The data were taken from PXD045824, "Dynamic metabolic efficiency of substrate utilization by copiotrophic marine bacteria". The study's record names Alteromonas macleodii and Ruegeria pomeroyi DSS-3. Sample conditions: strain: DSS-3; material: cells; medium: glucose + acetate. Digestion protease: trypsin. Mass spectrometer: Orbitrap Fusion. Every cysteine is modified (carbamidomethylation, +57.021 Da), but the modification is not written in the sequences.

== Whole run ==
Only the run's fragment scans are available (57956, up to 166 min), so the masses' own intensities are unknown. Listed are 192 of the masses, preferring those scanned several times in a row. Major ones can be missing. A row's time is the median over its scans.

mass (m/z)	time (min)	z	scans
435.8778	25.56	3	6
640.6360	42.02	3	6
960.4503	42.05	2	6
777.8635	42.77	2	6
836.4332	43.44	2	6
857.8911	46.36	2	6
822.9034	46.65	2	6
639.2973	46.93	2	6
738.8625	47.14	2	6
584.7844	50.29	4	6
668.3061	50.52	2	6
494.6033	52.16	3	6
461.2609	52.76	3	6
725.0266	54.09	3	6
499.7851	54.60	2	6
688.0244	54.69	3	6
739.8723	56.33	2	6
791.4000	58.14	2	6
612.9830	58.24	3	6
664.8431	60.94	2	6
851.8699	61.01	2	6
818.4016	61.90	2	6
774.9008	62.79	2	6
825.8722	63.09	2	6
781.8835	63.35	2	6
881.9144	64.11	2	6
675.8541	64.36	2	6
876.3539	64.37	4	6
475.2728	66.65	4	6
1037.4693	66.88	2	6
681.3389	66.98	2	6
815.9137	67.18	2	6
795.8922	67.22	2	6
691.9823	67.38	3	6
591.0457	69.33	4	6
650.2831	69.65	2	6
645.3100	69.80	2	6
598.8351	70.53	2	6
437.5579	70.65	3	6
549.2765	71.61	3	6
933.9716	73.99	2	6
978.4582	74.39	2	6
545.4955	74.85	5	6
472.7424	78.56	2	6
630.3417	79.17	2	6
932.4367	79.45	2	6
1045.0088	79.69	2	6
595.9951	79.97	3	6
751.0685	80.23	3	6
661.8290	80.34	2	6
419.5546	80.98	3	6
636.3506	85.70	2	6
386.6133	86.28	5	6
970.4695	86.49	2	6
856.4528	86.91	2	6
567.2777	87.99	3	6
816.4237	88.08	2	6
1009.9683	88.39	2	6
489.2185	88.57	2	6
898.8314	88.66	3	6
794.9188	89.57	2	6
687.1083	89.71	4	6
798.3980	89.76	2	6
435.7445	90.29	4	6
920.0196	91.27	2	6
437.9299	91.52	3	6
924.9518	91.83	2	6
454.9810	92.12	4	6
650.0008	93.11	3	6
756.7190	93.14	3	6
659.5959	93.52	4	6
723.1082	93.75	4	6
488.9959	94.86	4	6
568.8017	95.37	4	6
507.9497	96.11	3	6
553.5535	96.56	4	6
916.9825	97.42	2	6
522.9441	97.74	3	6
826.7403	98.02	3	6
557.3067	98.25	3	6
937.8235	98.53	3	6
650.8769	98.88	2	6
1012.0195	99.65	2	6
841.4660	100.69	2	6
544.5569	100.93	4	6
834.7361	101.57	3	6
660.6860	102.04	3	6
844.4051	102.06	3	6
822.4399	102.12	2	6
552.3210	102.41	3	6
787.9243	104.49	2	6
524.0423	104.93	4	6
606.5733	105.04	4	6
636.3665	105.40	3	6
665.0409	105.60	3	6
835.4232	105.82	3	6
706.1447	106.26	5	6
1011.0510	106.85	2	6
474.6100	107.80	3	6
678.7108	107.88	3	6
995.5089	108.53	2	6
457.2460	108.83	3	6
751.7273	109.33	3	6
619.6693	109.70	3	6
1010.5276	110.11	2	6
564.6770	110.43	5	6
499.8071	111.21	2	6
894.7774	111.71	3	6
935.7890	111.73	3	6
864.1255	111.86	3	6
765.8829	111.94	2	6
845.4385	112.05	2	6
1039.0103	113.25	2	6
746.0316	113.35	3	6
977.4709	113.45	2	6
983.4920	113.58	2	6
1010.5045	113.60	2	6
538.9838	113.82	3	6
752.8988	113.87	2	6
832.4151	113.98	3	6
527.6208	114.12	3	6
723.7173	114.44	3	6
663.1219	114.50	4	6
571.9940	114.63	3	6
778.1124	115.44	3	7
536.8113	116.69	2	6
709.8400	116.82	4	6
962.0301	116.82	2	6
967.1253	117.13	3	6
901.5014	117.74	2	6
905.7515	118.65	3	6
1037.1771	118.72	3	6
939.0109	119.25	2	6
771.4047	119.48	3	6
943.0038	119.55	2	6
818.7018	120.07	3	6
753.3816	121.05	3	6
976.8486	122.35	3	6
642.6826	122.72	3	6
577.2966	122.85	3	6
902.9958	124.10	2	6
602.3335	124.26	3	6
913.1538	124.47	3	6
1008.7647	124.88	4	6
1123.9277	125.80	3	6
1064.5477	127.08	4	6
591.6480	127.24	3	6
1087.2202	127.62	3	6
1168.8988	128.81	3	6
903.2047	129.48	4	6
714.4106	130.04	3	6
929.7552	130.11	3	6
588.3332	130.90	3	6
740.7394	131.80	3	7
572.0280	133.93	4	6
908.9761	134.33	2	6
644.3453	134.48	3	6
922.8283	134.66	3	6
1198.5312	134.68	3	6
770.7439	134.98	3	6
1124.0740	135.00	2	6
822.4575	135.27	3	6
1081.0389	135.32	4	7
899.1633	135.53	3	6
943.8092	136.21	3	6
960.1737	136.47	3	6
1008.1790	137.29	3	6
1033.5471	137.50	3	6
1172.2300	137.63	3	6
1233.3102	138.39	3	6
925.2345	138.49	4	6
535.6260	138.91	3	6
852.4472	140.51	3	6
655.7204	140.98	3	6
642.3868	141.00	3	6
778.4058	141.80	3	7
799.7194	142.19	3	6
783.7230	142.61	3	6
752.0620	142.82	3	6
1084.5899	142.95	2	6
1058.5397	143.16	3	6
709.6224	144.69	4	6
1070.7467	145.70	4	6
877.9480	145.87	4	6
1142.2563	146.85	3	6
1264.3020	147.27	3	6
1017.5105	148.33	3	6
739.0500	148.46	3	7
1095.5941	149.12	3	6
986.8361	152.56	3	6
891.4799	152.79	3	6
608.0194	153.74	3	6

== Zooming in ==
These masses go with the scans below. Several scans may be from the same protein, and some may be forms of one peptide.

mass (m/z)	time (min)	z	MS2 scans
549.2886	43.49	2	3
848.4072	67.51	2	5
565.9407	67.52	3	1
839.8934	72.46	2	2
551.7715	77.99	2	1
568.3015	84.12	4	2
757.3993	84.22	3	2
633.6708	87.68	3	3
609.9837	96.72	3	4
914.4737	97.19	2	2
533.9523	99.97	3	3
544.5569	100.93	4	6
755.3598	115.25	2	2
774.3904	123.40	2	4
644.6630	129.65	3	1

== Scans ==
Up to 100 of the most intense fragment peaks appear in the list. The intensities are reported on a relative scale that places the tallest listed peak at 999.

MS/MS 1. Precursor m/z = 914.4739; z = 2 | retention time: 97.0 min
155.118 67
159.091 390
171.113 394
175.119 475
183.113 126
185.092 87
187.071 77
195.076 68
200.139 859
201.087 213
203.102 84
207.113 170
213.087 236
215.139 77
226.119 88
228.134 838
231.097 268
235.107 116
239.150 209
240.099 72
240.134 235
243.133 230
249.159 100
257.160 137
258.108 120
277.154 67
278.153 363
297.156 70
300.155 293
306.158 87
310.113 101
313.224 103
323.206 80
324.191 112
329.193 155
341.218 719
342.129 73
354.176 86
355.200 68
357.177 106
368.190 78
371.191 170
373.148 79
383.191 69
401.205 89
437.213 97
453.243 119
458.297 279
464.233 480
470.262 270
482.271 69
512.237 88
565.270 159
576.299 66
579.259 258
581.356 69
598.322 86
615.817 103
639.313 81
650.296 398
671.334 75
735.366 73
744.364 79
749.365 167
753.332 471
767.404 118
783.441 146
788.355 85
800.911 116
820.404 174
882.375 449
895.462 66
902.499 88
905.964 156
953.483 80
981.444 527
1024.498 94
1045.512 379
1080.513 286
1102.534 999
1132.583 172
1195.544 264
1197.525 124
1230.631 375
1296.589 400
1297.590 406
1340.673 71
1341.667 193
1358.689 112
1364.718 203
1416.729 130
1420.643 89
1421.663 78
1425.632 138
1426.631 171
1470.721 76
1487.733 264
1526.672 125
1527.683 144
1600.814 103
What each peak is: 278.153 (y2), 464.233 (y3), 579.259 (y4), 650.296 (y5), 749.365 (y6), 820.404 (y7), 1045.512 (y9), 1102.534 (y10), 1230.631 (y11), 615.817 (y11^2+), 1358.689 (y12), 1487.733 (y13), 744.364 (y13^2+), 1600.814 (y14), 800.911 (y14^2+), 228.134 (b2), 341.218 (b3), 470.262 (b4), 598.322 (b5), 783.441 (b7), 1364.718 (b13), 1340.673 (y12-H2O), 1341.667 (y12-NH3), 671.334 (y12-NH3^2+), 735.366 (y13-H2O^2+), 323.206 (b3-H2O), 324.191 (b3-NH3), 200.139 (a2), 313.224 (a3), 905.964 (precursor-NH3^2+), 187.071 (internal-AD), 215.139 (internal-LE-CO), 226.119 (internal-PQ), 240.099 (internal-EQ-H2O), 243.133 (internal-LE), 257.160 (internal-QK), 258.108 (internal-EQ), 297.156 (internal-PQA), 354.176 (internal-GPQA), 357.177 (internal-AVAD), 371.191 (internal-LEQ), 373.148 (internal-ADW), 159.091 (imm(W))
Assignment: NLLEQKGPQAVADWMK
Probability: 0.99
Protein: Pyruvate carboxylase (pyc, Q5LU87)
Another precursor seems to contribute: GLETETDVVEGMQFDR, 2+, precursor 913.42. Ions: 171.113 (b2), 175.119 (y1), 300.155 (b3), 401.205 (b4), 437.213 (y3), 565.270 (y4), 753.332 (y6), 882.375 (y7), 981.444 (y8), 1080.513 (y9), 1195.544 (y10), 1296.589 (y11), 1425.632 (y12), 1526.672 (y13)

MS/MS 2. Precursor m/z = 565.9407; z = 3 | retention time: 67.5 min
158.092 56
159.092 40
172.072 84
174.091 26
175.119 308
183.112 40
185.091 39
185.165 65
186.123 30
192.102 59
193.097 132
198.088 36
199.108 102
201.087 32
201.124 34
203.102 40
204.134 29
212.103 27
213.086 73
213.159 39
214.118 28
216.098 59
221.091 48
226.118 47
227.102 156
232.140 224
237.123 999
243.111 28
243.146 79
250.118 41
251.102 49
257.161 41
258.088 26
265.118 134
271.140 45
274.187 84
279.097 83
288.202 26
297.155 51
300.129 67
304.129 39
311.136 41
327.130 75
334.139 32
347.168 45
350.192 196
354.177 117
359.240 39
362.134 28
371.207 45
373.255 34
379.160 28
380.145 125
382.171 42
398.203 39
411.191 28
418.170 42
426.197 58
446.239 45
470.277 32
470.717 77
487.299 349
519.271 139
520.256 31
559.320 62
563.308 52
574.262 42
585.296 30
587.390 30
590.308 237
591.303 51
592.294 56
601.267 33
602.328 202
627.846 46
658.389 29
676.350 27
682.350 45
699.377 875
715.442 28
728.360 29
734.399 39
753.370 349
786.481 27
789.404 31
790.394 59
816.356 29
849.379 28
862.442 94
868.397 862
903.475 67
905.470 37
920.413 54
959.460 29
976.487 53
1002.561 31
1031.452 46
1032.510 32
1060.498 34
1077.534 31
What each peak is: 175.119 (y1), 274.187 (y2), 373.255 (y3), 487.299 (y4), 602.328 (y5), 699.377 (y6), 350.192 (y6^2+), 862.442 (y7), 976.487 (y8), 1077.534 (y9), 243.111 (b3), 300.129 (b4), 158.092 (y1-NH3), 257.161 (y2-NH3), 470.277 (y4-NH3), 585.296 (y5-NH3), 682.350 (y6-NH3), 959.460 (y8-NH3), 1060.498 (y9-NH3), 382.171 (b5-NH3), 601.267 (b7-H2O), 816.356 (b9-H2O), 214.118 (internal-GVG), 271.140 (internal-NGV), 327.130 (internal-PDN), 379.160 (internal-YTN), 426.197 (internal-PDNV)
Assignment: GANGVGYTNYPDNVVR
Probability: 0.99
Protein: Pyruvate carboxylase (pyc, Q5LU87)
Another precursor seems to contribute: TYDYACALR, 2+, precursor 566.76. Ions: 265.118 (b2), 288.202 (y2), 359.240 (y3), 380.145 (b3), 519.271 (y4), 590.308 (y5), 753.370 (y6), 868.397 (y7)

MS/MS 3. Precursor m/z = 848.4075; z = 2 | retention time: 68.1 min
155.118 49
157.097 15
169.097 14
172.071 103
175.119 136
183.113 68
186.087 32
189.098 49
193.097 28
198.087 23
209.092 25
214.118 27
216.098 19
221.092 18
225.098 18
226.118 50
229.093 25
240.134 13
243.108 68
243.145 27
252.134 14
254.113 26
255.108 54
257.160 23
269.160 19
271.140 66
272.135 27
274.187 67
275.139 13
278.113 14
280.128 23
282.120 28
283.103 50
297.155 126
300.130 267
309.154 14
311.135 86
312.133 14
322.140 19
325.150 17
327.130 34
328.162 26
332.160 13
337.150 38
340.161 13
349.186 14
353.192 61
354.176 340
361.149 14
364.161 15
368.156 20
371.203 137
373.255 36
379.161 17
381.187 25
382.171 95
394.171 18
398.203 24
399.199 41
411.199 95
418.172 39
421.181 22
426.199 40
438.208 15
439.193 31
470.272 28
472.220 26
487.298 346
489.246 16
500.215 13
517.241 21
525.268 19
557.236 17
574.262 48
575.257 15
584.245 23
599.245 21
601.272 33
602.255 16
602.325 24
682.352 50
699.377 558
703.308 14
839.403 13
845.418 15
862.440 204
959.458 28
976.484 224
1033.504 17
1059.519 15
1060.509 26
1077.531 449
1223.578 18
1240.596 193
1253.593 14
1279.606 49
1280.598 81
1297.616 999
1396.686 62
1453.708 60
Same neutral mass as scan 2, in a different charge state. Recurring here: that scan's y2, y3, y4, y5, y6, y7, y8 and y9.
What each peak is: 175.119 (y1), 274.187 (y2), 373.255 (y3), 487.298 (y4), 602.325 (y5), 699.377 (y6), 862.440 (y7), 976.484 (y8), 1077.531 (y9), 1240.596 (y10), 1297.616 (y11), 1396.686 (y12), 1453.708 (y13), 243.108 (b3), 300.130 (b4), 399.199 (b5), 257.160 (y2-NH3), 470.272 (y4-NH3), 682.352 (y6-NH3), 845.418 (y7-NH3), 959.458 (y8-NH3), 1059.519 (y9-H2O), 1060.509 (y9-NH3), 1223.578 (y10-NH3), 1279.606 (y11-H2O), 1280.598 (y11-NH3), 225.098 (b3-H2O), 282.120 (b4-H2O), 283.103 (b4-NH3), 381.187 (b5-H2O), 382.171 (b5-NH3), 438.208 (b6-H2O), 439.193 (b6-NH3), 601.272 (b7-H2O), 602.255 (b7-NH3), 703.308 (b8-NH3), 272.135 (a4), 371.203 (a5), 839.403 (precursor-H2O^2+), 157.097 (internal-GV), 172.071 (internal-NG), 186.087 (internal-AN), 193.097 (internal-GY-CO), 198.087 (internal-TN-H2O), 214.118 (internal-NV), 216.098 (internal-TN), 221.092 (internal-GY), 271.140 (internal-NGV), 278.113 (internal-NY), 322.140 (internal-GYT), 327.130 (internal-PDN), 328.162 (internal-NGVG), 361.149 (internal-YTN-H2O), 379.161 (internal-YTN), 426.199 (internal-PDNV), 525.268 (internal-PDNVV)
Assignment: GANGVGYTNYPDNVVR
Probability: 0.99
Protein: Pyruvate carboxylase (pyc, Q5LU87)

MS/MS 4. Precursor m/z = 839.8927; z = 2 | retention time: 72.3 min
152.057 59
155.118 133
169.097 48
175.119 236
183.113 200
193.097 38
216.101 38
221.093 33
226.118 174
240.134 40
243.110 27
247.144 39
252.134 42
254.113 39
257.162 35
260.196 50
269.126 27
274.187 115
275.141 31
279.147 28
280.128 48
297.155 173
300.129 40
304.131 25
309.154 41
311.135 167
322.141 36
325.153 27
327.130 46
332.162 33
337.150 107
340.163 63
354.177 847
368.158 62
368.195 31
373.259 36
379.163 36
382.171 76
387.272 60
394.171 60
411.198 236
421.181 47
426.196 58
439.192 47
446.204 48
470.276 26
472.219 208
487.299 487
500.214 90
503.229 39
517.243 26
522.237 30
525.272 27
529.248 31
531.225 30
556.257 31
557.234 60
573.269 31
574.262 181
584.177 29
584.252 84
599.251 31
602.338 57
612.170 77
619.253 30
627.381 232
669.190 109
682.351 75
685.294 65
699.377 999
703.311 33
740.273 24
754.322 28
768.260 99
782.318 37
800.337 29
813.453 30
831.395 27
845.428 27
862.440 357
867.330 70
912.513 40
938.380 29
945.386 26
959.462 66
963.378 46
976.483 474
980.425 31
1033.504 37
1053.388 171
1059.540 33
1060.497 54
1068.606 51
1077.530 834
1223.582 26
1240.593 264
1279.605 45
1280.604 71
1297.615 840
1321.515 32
What each peak is: no assignments
Assignment: no confident match

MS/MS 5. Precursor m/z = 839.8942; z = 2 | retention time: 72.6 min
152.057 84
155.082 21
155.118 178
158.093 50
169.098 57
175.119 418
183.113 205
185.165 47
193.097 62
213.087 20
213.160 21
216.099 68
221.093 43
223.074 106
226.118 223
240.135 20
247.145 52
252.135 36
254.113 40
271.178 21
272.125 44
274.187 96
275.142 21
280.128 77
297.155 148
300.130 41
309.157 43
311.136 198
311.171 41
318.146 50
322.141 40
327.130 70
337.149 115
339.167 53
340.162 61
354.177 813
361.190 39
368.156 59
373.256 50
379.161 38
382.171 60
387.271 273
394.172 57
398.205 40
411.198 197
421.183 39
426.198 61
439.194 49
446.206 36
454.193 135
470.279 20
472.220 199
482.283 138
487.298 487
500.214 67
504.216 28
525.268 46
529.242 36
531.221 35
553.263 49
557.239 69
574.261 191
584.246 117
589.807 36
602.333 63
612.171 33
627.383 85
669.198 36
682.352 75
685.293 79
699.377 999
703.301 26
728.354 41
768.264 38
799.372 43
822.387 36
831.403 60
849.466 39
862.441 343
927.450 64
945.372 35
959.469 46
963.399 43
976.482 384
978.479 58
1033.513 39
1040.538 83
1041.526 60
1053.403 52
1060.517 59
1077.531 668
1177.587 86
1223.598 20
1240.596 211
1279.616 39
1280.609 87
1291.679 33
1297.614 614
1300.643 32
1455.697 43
What each peak is: 175.119 (y1), 274.187 (y2), 373.256 (y3), 487.298 (y4), 699.377 (y6), 862.441 (y7), 976.482 (y8), 1077.531 (y9), 1240.596 (y10), 1297.614 (y11), 382.171 (b5), 439.194 (b6), 703.301 (b8), 158.093 (y1-NH3), 682.352 (y6-NH3), 1279.616 (y11-H2O), 421.183 (b6-H2O), 584.246 (b7-H2O), 685.293 (b8-H2O), 354.177 (a5), 411.198 (a6), 193.097 (internal-GY-CO), 213.087 (internal-PD), 216.099 (internal-TN), 221.093 (internal-GY), 254.113 (internal-N(-nh3)GV), 311.136 (internal-N(-nh3)GVG), 322.141 (internal-GYT), 327.130 (internal-PDN), 379.161 (internal-YTN), 426.198 (internal-PDNV), 525.268 (internal-PDNVV)
Assignment: GAN(-nh3)GVGYTNYPDNVVR
Probability: 0.45
Protein: Pyruvate carboxylase (pyc, Q5LU87), if the peptide is right

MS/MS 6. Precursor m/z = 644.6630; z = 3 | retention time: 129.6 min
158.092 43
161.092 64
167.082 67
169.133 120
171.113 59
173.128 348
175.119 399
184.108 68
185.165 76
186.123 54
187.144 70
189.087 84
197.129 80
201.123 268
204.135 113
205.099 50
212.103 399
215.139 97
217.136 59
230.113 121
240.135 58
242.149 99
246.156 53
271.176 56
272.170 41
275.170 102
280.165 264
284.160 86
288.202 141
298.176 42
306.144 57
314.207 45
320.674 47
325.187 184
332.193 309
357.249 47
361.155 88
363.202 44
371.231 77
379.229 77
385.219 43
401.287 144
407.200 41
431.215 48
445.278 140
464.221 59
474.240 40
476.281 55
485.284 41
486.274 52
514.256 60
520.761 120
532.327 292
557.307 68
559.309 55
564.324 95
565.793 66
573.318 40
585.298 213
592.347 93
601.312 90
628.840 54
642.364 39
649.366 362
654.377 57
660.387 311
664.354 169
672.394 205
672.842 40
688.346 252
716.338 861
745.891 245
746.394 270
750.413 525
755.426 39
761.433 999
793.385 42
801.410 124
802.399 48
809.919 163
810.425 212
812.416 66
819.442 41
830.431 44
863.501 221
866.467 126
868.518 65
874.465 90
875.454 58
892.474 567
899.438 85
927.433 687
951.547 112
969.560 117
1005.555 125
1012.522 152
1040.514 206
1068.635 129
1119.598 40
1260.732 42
What each peak is: 175.119 (y1), 288.202 (y2), 401.287 (y3), 532.327 (y4), 660.387 (y5), 761.433 (y6), 892.474 (y7), 1005.555 (y8), 1119.598 (y9), 385.219 (b3), 514.256 (b4), 585.298 (b5), 716.338 (b6), 407.200 (b7^2+), 927.433 (b8), 464.221 (b8^2+), 1040.514 (b9), 520.761 (b9^2+), 158.092 (y1-NH3), 271.176 (y2-NH3), 874.465 (y7-H2O), 875.454 (y7-NH3), 184.108 (b3-H2O^2+), 201.123 (a2), 557.307 (a5), 688.346 (a6), 899.438 (a8), 1012.522 (a9), 212.103 (internal-PN), 230.113 (internal-TQ), 325.187 (internal-PNL), 361.155 (internal-MTQ), 474.240 (internal-LMTQ), 486.274 (internal-QMLL)
Assignment: DLREAMPNLMTQMLLR
Probability: 0.90
Protein: Pyruvate carboxylase (pyc, Q5LU87)
Another precursor seems to contribute: STLEKLPVTVITGFLGAGK, 3+, precursor 644.38. Ions: 189.087 (b2), 204.135 (y2), 275.170 (y3), 332.193 (y4), 431.215 (b4), 445.278 (y5), 559.309 (b5), 592.347 (y6), 649.366 (y7), 672.394 (b6), 750.413 (y8), 863.501 (y9), 868.518 (b8), 969.560 (b9), 1068.635 (b10)

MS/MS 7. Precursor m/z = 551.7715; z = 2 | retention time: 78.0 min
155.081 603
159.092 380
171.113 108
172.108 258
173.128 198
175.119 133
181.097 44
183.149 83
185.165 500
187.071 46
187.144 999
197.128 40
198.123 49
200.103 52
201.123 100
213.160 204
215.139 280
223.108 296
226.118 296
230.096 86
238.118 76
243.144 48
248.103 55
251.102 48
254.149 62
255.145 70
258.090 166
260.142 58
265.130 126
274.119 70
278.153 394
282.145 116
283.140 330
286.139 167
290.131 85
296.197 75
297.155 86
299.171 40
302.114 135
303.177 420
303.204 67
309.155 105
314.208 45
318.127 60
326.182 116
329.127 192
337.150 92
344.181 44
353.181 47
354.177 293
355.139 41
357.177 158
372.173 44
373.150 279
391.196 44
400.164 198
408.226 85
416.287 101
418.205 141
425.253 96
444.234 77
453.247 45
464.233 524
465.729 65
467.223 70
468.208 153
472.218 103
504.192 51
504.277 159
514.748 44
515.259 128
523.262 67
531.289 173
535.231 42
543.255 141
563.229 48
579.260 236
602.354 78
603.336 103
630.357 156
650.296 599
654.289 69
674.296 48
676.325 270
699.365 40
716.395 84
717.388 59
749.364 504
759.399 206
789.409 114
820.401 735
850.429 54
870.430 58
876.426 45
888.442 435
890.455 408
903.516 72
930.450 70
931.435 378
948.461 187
Against scan 1, this peptide measures about 725.40 Da lighter. Shared peaks include that scan's y2, y3, y4, y5, y6 and y7.
What each peak is: 278.153 (y2), 464.233 (y3), 579.260 (y4), 650.296 (y5), 749.364 (y6), 820.401 (y7), 948.461 (y8), 523.262 (y9^2+), 155.081 (b2), 283.140 (b3), 354.177 (b4), 453.247 (b5), 260.142 (y2-H2O), 930.450 (y8-H2O), 931.435 (y8-NH3), 465.729 (y8-H2O^2+), 514.748 (y9-NH3^2+), 265.130 (b3-H2O), 337.150 (b4-NH3), 255.145 (a3), 326.182 (a4), 425.253 (a5), 543.255 (precursor-NH3^2+), 286.139 (internal-VAD), 297.155 (internal-PQA), 299.171 (internal-QAV), 357.177 (internal-AVAD), 373.150 (internal-ADW), 472.218 (internal-VADW), 504.192 (internal-ADWM), 159.092 (imm(W))
Assignment: GPQAVADWMK
Probability: 0.99
Protein: Pyruvate carboxylase (pyc, Q5LU87)
Another precursor seems to contribute: TLEEVLDARG, 2+, precursor 551.79. Ions: 215.139 (b2), 303.177 (y3), 344.181 (b3), 418.205 (y4), 531.289 (y5), 630.357 (y6), 759.399 (y7), 888.442 (y8)

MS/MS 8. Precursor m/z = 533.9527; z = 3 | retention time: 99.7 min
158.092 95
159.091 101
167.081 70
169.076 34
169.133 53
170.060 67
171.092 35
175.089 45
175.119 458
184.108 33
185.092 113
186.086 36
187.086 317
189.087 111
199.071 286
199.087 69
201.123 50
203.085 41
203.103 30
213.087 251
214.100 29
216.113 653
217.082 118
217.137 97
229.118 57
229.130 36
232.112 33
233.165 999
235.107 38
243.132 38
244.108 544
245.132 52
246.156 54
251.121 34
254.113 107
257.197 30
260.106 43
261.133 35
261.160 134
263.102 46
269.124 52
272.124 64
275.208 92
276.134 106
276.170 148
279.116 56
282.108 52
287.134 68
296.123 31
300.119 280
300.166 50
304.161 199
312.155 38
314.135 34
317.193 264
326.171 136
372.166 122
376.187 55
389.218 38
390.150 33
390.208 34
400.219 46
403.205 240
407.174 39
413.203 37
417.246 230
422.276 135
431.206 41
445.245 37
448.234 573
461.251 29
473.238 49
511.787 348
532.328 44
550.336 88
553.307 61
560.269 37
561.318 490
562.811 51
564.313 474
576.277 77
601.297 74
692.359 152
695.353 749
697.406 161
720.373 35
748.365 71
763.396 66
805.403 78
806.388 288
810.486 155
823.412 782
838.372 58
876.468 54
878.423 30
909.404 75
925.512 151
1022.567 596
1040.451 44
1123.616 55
What each peak is: 275.208 (y2), 422.276 (y3), 550.336 (y4), 697.406 (y5), 810.486 (y6), 925.512 (y7), 1022.567 (y8), 511.787 (y8^2+), 1123.616 (y9), 261.160 (b2), 376.187 (b3), 257.197 (y2-H2O), 532.328 (y4-H2O), 553.307 (y9-H2O^2+), 560.269 (b5-H2O), 233.165 (a2), 296.123 (internal-TPD-H2O), 314.135 (internal-TPD), 326.171 (internal-PDL), 389.218 (internal-LFQ), 473.238 (internal-PDLF), 601.297 (internal-PDLFQ), 748.365 (internal-PDLFQF)
Assignment: FIDTTPDLFQFKK
Probability: 0.99
Protein: Pyruvate carboxylase (pyc, Q5LU87)
Another precursor seems to contribute: FKNADFDAMLMAAR, 3+, precursor 534.26. Ions: 175.119 (y1), 246.156 (y2), 276.170 (b2), 317.193 (y3), 448.234 (y4), 461.251 (b4), 561.318 (y5), 576.277 (b5), 692.359 (y6), 763.396 (y7), 838.372 (b7), 878.423 (y8), 909.404 (b8), 1040.451 (b9)

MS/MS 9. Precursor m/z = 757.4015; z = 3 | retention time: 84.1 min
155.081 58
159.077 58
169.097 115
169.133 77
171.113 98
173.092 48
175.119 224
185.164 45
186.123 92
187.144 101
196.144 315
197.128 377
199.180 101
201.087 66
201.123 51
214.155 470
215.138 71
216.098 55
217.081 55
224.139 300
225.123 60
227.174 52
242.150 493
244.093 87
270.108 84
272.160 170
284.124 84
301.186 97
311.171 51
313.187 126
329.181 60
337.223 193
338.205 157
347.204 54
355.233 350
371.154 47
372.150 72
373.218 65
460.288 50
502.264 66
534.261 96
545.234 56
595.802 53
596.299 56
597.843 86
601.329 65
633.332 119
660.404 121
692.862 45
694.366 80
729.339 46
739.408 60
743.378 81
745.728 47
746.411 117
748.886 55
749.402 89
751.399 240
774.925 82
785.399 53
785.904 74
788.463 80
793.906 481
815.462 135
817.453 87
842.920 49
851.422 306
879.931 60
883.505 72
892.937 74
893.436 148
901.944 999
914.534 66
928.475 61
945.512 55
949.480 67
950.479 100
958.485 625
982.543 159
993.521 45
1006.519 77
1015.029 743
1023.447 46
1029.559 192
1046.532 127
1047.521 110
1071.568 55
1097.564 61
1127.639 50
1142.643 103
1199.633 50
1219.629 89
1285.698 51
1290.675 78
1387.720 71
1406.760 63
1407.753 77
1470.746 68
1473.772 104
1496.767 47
What each peak is: 175.119 (y1), 347.204 (y3), 460.288 (y4), 660.404 (y6), 788.463 (y7), 982.543 (y9), 1097.564 (y10), 692.862 (y12^2+), 743.378 (y13^2+), 793.906 (y14^2+), 851.422 (y15^2+), 901.944 (y16^2+), 958.485 (y17^2+), 1015.029 (y18^2+), 1071.568 (y19^2+), 242.150 (b2), 355.233 (b3), 785.399 (y14-NH3^2+), 892.937 (y16-H2O^2+), 893.436 (y16-NH3^2+), 949.480 (y17-H2O^2+), 1006.519 (y18-NH3^2+), 224.139 (b2-H2O), 225.123 (b2-NH3), 337.223 (b3-H2O), 338.205 (b3-NH3), 214.155 (a2), 751.399 (precursor-H2O^3+), 155.081 (internal-AT-H2O), 173.092 (internal-AT), 187.144 (internal-IT-CO), 197.128 (internal-IT-H2O), 199.180 (internal-LL-CO), 201.123 (internal-SL), 215.138 (internal-IT), 216.098 (internal-QS), 217.081 (internal-TD), 227.174 (internal-LL), 311.171 (internal-QSL-H2O), 329.181 (internal-QSL), 785.904 (y14-NH3^2+ isotope)
Assignment: QLLITDTTMRDGHQSLLATR
Probability: 0.99
Protein: Pyruvate carboxylase (pyc, Q5LU87)

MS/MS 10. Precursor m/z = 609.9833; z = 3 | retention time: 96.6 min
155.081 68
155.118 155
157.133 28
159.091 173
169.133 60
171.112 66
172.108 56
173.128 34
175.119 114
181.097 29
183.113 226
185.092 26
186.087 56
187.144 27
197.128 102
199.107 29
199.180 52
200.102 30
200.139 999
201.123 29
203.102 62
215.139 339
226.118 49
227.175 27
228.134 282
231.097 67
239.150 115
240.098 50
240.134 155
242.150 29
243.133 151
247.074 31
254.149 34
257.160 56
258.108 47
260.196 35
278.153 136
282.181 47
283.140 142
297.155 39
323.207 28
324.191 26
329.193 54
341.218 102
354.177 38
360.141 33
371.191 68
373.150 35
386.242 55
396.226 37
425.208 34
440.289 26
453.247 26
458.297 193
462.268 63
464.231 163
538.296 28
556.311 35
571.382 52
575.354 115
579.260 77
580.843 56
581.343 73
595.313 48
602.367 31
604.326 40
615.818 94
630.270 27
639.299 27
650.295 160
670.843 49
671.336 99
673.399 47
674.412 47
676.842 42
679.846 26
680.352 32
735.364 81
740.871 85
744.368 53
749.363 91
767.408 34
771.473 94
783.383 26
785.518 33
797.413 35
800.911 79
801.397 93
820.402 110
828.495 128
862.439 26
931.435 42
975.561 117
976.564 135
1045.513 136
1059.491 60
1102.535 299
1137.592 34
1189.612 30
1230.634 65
The same neutral mass as scan 1, at another charge and at about the same time. Shared peaks include scan 1's y6, y7, y9, y10, y11, y11^2+, y13^2+ and y14^2+.
What each peak is: 278.153 (y2), 464.231 (y3), 579.260 (y4), 650.295 (y5), 749.363 (y6), 820.402 (y7), 1045.513 (y9), 1102.535 (y10), 1230.634 (y11), 615.818 (y11^2+), 679.846 (y12^2+), 744.368 (y13^2+), 800.911 (y14^2+), 228.134 (b2), 341.218 (b3), 931.435 (y8-NH3), 670.843 (y12-H2O^2+), 671.336 (y12-NH3^2+), 735.364 (y13-H2O^2+), 323.207 (b3-H2O), 324.191 (b3-NH3), 200.139 (a2), 155.081 (internal-GP), 171.112 (internal-AV), 172.108 (internal-QA-CO), 199.180 (internal-LL-CO), 200.102 (internal-QA), 215.139 (internal-LE-CO), 226.118 (internal-PQ), 227.175 (internal-LL), 240.098 (internal-EQ-H2O), 242.150 (internal-AVA), 243.133 (internal-LE), 257.160 (internal-QK), 258.108 (internal-EQ), 283.140 (internal-GPQ), 297.155 (internal-PQA), 354.177 (internal-GPQA), 371.191 (internal-LEQ), 373.150 (internal-ADW), 396.226 (internal-PQAV), 159.091 (imm(W)), 680.352 (y12^2+ isotope)
Assignment: NLLEQKGPQAVADWMK
Probability: 0.99
Protein: Pyruvate carboxylase (pyc, Q5LU87)

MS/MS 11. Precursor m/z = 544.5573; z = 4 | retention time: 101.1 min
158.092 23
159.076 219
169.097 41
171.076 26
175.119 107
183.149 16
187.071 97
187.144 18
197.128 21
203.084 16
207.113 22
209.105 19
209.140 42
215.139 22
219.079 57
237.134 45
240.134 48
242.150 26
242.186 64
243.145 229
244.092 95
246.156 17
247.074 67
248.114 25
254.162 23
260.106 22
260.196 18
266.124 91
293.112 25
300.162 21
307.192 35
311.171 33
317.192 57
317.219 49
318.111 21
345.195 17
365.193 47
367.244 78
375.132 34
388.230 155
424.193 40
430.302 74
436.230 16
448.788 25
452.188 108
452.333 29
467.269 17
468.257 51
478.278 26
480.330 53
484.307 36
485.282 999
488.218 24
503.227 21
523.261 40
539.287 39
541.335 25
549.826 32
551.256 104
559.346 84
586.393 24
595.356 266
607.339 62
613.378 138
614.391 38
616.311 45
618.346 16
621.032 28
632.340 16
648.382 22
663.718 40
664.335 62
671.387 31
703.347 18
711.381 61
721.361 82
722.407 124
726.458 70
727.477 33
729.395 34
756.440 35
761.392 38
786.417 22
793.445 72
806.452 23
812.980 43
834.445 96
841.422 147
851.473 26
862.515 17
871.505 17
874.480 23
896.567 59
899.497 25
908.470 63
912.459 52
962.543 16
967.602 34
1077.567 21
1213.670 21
What each peak is: 175.119 (y1), 246.156 (y2), 317.192 (y3), 388.230 (y4), 485.282 (y5), 243.145 (y5^2+), 613.378 (y6), 307.192 (y6^2+), 726.458 (y7), 896.567 (y9), 448.788 (y9^2+), 967.602 (y10), 484.307 (y10^2+), 549.826 (y11^2+), 1213.670 (y12), 607.339 (y12^2+), 671.387 (y13^2+), 756.440 (y15^2+), 812.980 (y16^2+), 862.515 (y17^2+), 621.032 (y18^3+), 663.718 (y20^3+), 187.071 (b2), 244.092 (b3), 452.188 (b5), 551.256 (b6), 664.335 (b7), 721.361 (b8), 834.445 (b9), 962.543 (b10), 1077.567 (b11), 539.287 (b11^2+), 158.092 (y1-NH3), 468.257 (y5-NH3), 703.347 (b8-H2O), 159.076 (a2), 424.193 (a5), 523.261 (a6), 806.452 (a9), 169.097 (internal-PA), 203.084 (internal-MA), 209.105 (internal-AH), 209.140 (internal-HV-CO), 219.079 (internal-DM-CO), 237.134 (internal-HV), 240.134 (internal-PAA), 242.150 (internal-AGL), 242.186 (internal-LK), 247.074 (internal-DM), 260.106 (internal-MAG), 266.124 (internal-GAH), 311.171 (internal-PAAA), 318.111 (internal-DMA), 365.193 (internal-GAHV), 375.132 (internal-DMAG)
Assignment: DAGAHVLGLKDMAGLLKPAAAR
Probability: 0.99
Protein: Pyruvate carboxylase (pyc, Q5LU87)

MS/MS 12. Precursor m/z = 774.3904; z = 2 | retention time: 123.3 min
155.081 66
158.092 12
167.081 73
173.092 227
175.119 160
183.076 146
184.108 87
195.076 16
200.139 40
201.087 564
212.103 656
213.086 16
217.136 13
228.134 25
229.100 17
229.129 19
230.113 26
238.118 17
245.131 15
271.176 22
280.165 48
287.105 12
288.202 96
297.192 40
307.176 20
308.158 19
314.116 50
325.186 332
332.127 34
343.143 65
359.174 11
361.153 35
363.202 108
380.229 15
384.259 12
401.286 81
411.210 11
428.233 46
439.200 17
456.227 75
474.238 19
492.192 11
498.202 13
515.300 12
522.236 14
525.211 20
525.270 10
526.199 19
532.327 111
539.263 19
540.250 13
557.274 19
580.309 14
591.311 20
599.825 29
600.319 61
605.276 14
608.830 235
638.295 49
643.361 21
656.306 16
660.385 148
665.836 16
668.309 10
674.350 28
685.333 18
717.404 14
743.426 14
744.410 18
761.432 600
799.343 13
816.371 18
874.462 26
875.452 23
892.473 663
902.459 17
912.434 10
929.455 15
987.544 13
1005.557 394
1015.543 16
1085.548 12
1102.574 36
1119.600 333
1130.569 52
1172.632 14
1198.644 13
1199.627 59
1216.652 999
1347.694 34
Relative to scan 6, the neutral mass is about 384.20 Da lighter. Shared peaks include scan 6's y2, y3, y4, y5, y6, y7, y8 and y9. Moved by the same mass: scan 6's b9 to 656.306 (b6 here).
What each peak is: 175.119 (y1), 288.202 (y2), 401.286 (y3), 532.327 (y4), 660.385 (y5), 761.432 (y6), 892.473 (y7), 1005.557 (y8), 1119.600 (y9), 1216.652 (y10), 608.830 (y10^2+), 1347.694 (y11), 674.350 (y11^2+), 201.087 (b2), 332.127 (b3), 656.306 (b6), 158.092 (y1-NH3), 271.176 (y2-NH3), 384.259 (y3-NH3), 515.300 (y4-NH3), 643.361 (y5-NH3), 743.426 (y6-H2O), 744.410 (y6-NH3), 874.462 (y7-H2O), 875.452 (y7-NH3), 987.544 (y8-H2O), 1102.574 (y9-NH3), 1198.644 (y10-H2O), 1199.627 (y10-NH3), 599.825 (y10-H2O^2+), 600.319 (y10-NH3^2+), 665.836 (y11-NH3^2+), 183.076 (b2-H2O), 314.116 (b3-H2O), 525.211 (b5-H2O), 526.199 (b5-NH3), 638.295 (b6-H2O), 173.092 (a2), 184.108 (internal-PN-CO), 200.139 (internal-NL-CO), 212.103 (internal-PN), 217.136 (internal-LM-CO), 228.134 (internal-NL), 229.100 (internal-MP), 230.113 (internal-TQ), 245.131 (internal-LM), 325.186 (internal-PNL), 343.143 (internal-MPN), 359.174 (internal-NLM), 361.153 (internal-MTQ), 456.227 (internal-MPNL), 474.238 (internal-LMTQ), 492.192 (internal-MTQM), 557.274 (internal-PNLMT), 685.333 (internal-PNLMTQ)
Assignment: EAMPNLMTQMLLR
Probability: 0.99
Protein: Pyruvate carboxylase (pyc, Q5LU87)

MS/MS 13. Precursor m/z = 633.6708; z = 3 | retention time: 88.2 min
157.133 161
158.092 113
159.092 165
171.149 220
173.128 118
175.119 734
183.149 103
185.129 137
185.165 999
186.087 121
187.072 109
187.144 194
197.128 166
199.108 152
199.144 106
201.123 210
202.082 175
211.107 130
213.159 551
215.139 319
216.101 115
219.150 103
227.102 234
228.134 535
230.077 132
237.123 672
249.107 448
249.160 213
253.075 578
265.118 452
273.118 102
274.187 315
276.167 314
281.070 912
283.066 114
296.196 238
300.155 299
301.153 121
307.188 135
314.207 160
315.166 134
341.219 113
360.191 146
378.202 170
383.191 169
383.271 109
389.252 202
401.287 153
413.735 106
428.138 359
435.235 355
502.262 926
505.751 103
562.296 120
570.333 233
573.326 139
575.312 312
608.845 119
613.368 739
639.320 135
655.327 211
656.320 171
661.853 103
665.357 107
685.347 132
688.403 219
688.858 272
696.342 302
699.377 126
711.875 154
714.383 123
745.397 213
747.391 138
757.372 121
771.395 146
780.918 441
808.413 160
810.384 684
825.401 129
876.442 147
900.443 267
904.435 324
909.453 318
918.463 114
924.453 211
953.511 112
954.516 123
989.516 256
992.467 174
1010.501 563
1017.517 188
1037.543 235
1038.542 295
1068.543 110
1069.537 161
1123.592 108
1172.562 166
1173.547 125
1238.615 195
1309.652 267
What each peak is: 175.119 (y1), 276.167 (y2), 502.262 (y4), 639.320 (y5), 696.342 (y6), 810.384 (y7), 909.453 (y8), 1010.501 (y9), 505.751 (y9^2+), 1123.592 (y10), 562.296 (y10^2+), 1238.615 (y11), 1309.652 (y12), 655.327 (y12^2+), 711.875 (y13^2+), 213.159 (b2), 314.207 (b3), 699.377 (b13^2+), 158.092 (y1-NH3), 296.196 (b3-H2O), 185.165 (a2), 300.155 (internal-IAD), 315.166 (internal-TVN), 360.191 (internal-LTY-H2O), 378.202 (internal-LTY)
Assignment: VLTYIADITVNGHPETR
Probability: 0.99
Protein: Pyruvate carboxylase (pyc, Q5LU87)

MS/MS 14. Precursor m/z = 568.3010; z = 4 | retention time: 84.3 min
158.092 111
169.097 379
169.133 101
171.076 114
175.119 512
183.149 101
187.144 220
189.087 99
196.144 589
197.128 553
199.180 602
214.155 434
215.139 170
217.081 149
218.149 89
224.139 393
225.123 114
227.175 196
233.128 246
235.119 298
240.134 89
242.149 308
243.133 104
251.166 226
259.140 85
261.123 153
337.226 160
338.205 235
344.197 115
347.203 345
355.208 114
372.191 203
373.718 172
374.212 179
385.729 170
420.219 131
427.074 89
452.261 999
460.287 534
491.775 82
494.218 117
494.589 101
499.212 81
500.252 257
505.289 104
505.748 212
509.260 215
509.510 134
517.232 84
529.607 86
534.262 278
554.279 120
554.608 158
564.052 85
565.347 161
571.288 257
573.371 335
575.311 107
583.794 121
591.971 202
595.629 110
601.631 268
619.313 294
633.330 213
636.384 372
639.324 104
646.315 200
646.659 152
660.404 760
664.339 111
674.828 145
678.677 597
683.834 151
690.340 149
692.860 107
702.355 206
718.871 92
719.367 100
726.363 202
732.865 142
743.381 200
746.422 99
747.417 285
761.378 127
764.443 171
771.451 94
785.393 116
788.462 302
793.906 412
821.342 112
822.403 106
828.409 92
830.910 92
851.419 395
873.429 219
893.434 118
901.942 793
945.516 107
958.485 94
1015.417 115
Same neutral mass as scan 9, in a different charge state and at about the same time. Recurring here: that scan's y6, y7, y12^2+, y13^2+, y14^2+, y15^2+, y16^2+ and y17^2+.
What each peak is: 175.119 (y1), 347.203 (y3), 460.287 (y4), 573.371 (y5), 660.404 (y6), 788.462 (y7), 491.775 (y9^2+), 692.860 (y12^2+), 743.381 (y13^2+), 793.906 (y14^2+), 529.607 (y14^3+), 851.419 (y15^2+), 901.942 (y16^2+), 601.631 (y16^3+), 958.485 (y17^2+), 639.324 (y17^3+), 242.149 (b2), 158.092 (y1-NH3), 259.140 (y2-NH3), 385.729 (y7-H2O^2+), 785.393 (y14-NH3^2+), 893.434 (y16-NH3^2+), 224.139 (b2-H2O), 225.123 (b2-NH3), 337.226 (b3-H2O), 338.205 (b3-NH3), 664.339 (b12-H2O^2+), 732.865 (b13-H2O^2+), 214.155 (a2), 564.052 (precursor-NH3^4+)
Assignment: QLLITDTTMRDGHQSLLATR
Probability: 0.99
Protein: Pyruvate carboxylase (pyc, Q5LU87)

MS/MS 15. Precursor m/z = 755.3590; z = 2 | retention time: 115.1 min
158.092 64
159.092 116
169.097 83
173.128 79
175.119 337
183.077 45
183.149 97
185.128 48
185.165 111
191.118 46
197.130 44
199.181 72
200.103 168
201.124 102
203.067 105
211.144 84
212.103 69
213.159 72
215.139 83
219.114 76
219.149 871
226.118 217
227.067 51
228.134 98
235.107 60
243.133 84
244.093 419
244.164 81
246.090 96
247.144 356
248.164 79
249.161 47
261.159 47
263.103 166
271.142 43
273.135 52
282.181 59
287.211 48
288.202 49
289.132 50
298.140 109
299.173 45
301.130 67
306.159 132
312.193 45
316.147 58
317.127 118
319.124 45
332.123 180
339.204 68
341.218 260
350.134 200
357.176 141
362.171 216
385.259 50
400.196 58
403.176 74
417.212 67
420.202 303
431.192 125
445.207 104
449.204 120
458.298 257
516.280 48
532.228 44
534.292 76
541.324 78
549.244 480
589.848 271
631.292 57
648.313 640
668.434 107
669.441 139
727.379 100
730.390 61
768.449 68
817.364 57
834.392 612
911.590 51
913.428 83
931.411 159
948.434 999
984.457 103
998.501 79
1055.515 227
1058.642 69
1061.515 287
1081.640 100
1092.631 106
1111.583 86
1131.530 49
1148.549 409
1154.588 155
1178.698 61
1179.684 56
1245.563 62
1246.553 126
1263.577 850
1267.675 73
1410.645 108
What each peak is: 175.119 (y1), 306.159 (y2), 420.202 (y3), 549.244 (y4), 648.313 (y5), 834.392 (y6), 948.434 (y7), 1061.515 (y8), 1148.549 (y9), 1263.577 (y10), 1410.645 (y11), 247.144 (b2), 362.171 (b3), 449.204 (b4), 158.092 (y1-NH3), 289.132 (y2-NH3), 403.176 (y3-NH3), 631.292 (y5-NH3), 817.364 (y6-NH3), 931.411 (y7-NH3), 1131.530 (y9-NH3), 1245.563 (y10-H2O), 1246.553 (y10-NH3), 431.192 (b4-H2O), 219.149 (a2), 173.128 (internal-SL-CO), 201.124 (internal-SL), 203.067 (internal-DS), 228.134 (internal-LN), 235.107 (internal-FD-CO), 244.093 (internal-EN), 246.090 (internal-NM), 263.103 (internal-FD), 273.135 (internal-NW-CO), 298.140 (internal-DSL-H2O), 301.130 (internal-NW), 316.147 (internal-DSL), 332.123 (internal-FDS-H2O), 350.134 (internal-FDS), 400.196 (internal-NWV), 159.092 (imm(W))
Assignment: VFDSLNWVENMR
Probability: 0.99
Protein: Pyruvate carboxylase (pyc, Q5LU87)

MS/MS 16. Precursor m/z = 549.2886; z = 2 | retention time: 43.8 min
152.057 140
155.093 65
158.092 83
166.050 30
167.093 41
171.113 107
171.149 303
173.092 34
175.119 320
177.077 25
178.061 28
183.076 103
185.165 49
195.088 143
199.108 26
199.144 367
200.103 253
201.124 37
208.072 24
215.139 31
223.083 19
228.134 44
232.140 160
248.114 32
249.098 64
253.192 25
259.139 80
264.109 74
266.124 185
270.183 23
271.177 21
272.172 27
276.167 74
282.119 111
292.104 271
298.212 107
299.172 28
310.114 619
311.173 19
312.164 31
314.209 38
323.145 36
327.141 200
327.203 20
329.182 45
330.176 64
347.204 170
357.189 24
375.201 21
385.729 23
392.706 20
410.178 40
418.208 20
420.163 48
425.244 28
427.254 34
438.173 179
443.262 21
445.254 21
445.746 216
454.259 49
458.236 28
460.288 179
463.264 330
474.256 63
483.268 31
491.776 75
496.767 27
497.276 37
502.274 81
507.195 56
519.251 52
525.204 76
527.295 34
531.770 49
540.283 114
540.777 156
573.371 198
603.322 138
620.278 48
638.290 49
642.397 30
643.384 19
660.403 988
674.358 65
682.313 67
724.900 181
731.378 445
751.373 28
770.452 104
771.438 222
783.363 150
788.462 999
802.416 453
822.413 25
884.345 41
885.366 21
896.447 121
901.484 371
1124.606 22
Compared with scan 14, this peptide measures about 1172.61 Da lighter. Recurring here: scan 14's y1, y3, y4, y5, y6, y7 and y9^2+.
What each peak is: 175.119 (y1), 276.167 (y2), 347.204 (y3), 460.288 (y4), 573.371 (y5), 660.403 (y6), 788.462 (y7), 463.264 (y8^2+), 491.776 (y9^2+), 310.114 (b3), 438.173 (b4), 525.204 (b5), 638.290 (b6), 751.373 (b7), 822.413 (b8), 158.092 (y1-NH3), 259.139 (y2-NH3), 330.176 (y3-NH3), 443.262 (y4-NH3), 642.397 (y6-H2O), 770.452 (y7-H2O), 771.438 (y7-NH3), 385.729 (y7-H2O^2+), 454.259 (y8-H2O^2+), 292.104 (b3-H2O), 420.163 (b4-H2O), 507.195 (b5-H2O), 620.278 (b6-H2O), 282.119 (a3), 410.178 (a4), 540.283 (precursor-H2O^2+), 540.777 (precursor-NH3^2+), 167.093 (internal-GH-CO), 173.092 (internal-AT), 195.088 (internal-GH), 201.124 (internal-SL), 266.124 (internal-HQ), 298.212 (internal-LLA), 311.173 (internal-QSL-H2O), 314.209 (internal-SLL), 323.145 (internal-GHQ), 329.182 (internal-QSL)
Assignment: DGHQSLLATR
Probability: 0.99
Protein: Pyruvate carboxylase (pyc, Q5LU87)

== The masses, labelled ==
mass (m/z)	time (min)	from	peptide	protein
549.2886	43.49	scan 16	DGHQSLLATR	pyc
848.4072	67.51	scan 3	GANGVGYTNYPDNVVR	pyc
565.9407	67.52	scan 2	GANGVGYTNYPDNVVR	pyc
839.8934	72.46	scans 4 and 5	GAN(-nh3)GVGYTNYPDNVVR (only a guess)	pyc, if the peptide is right
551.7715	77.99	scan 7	GPQAVADWMK	pyc
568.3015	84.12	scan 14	QLLITDTTMRDGHQSLLATR	pyc
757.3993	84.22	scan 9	QLLITDTTMRDGHQSLLATR	pyc
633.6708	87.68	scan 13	VLTYIADITVNGHPETR	pyc
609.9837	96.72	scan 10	NLLEQKGPQAVADWMK	pyc
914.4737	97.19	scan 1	NLLEQKGPQAVADWMK	pyc
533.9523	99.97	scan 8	FIDTTPDLFQFKK	pyc
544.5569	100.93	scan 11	DAGAHVLGLKDMAGLLKPAAAR	pyc
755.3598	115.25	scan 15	VFDSLNWVENMR	pyc
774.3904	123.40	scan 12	EAMPNLMTQMLLR	pyc
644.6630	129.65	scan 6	DLREAMPNLMTQMLLR	pyc

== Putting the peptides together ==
- Scans 1, 2, 3, 6, 7, 8, 9, 10, 11, 12, 13, 14, 15 and 16: 11 peptides of Pyruvate carboxylase (pyc, Q5LU87). These scans cover residues 450-462, 470-486, 513-528, 532-551, 599-630, 645-656 and 701-722 of its 1145 residues. Scan 5 may belong here too.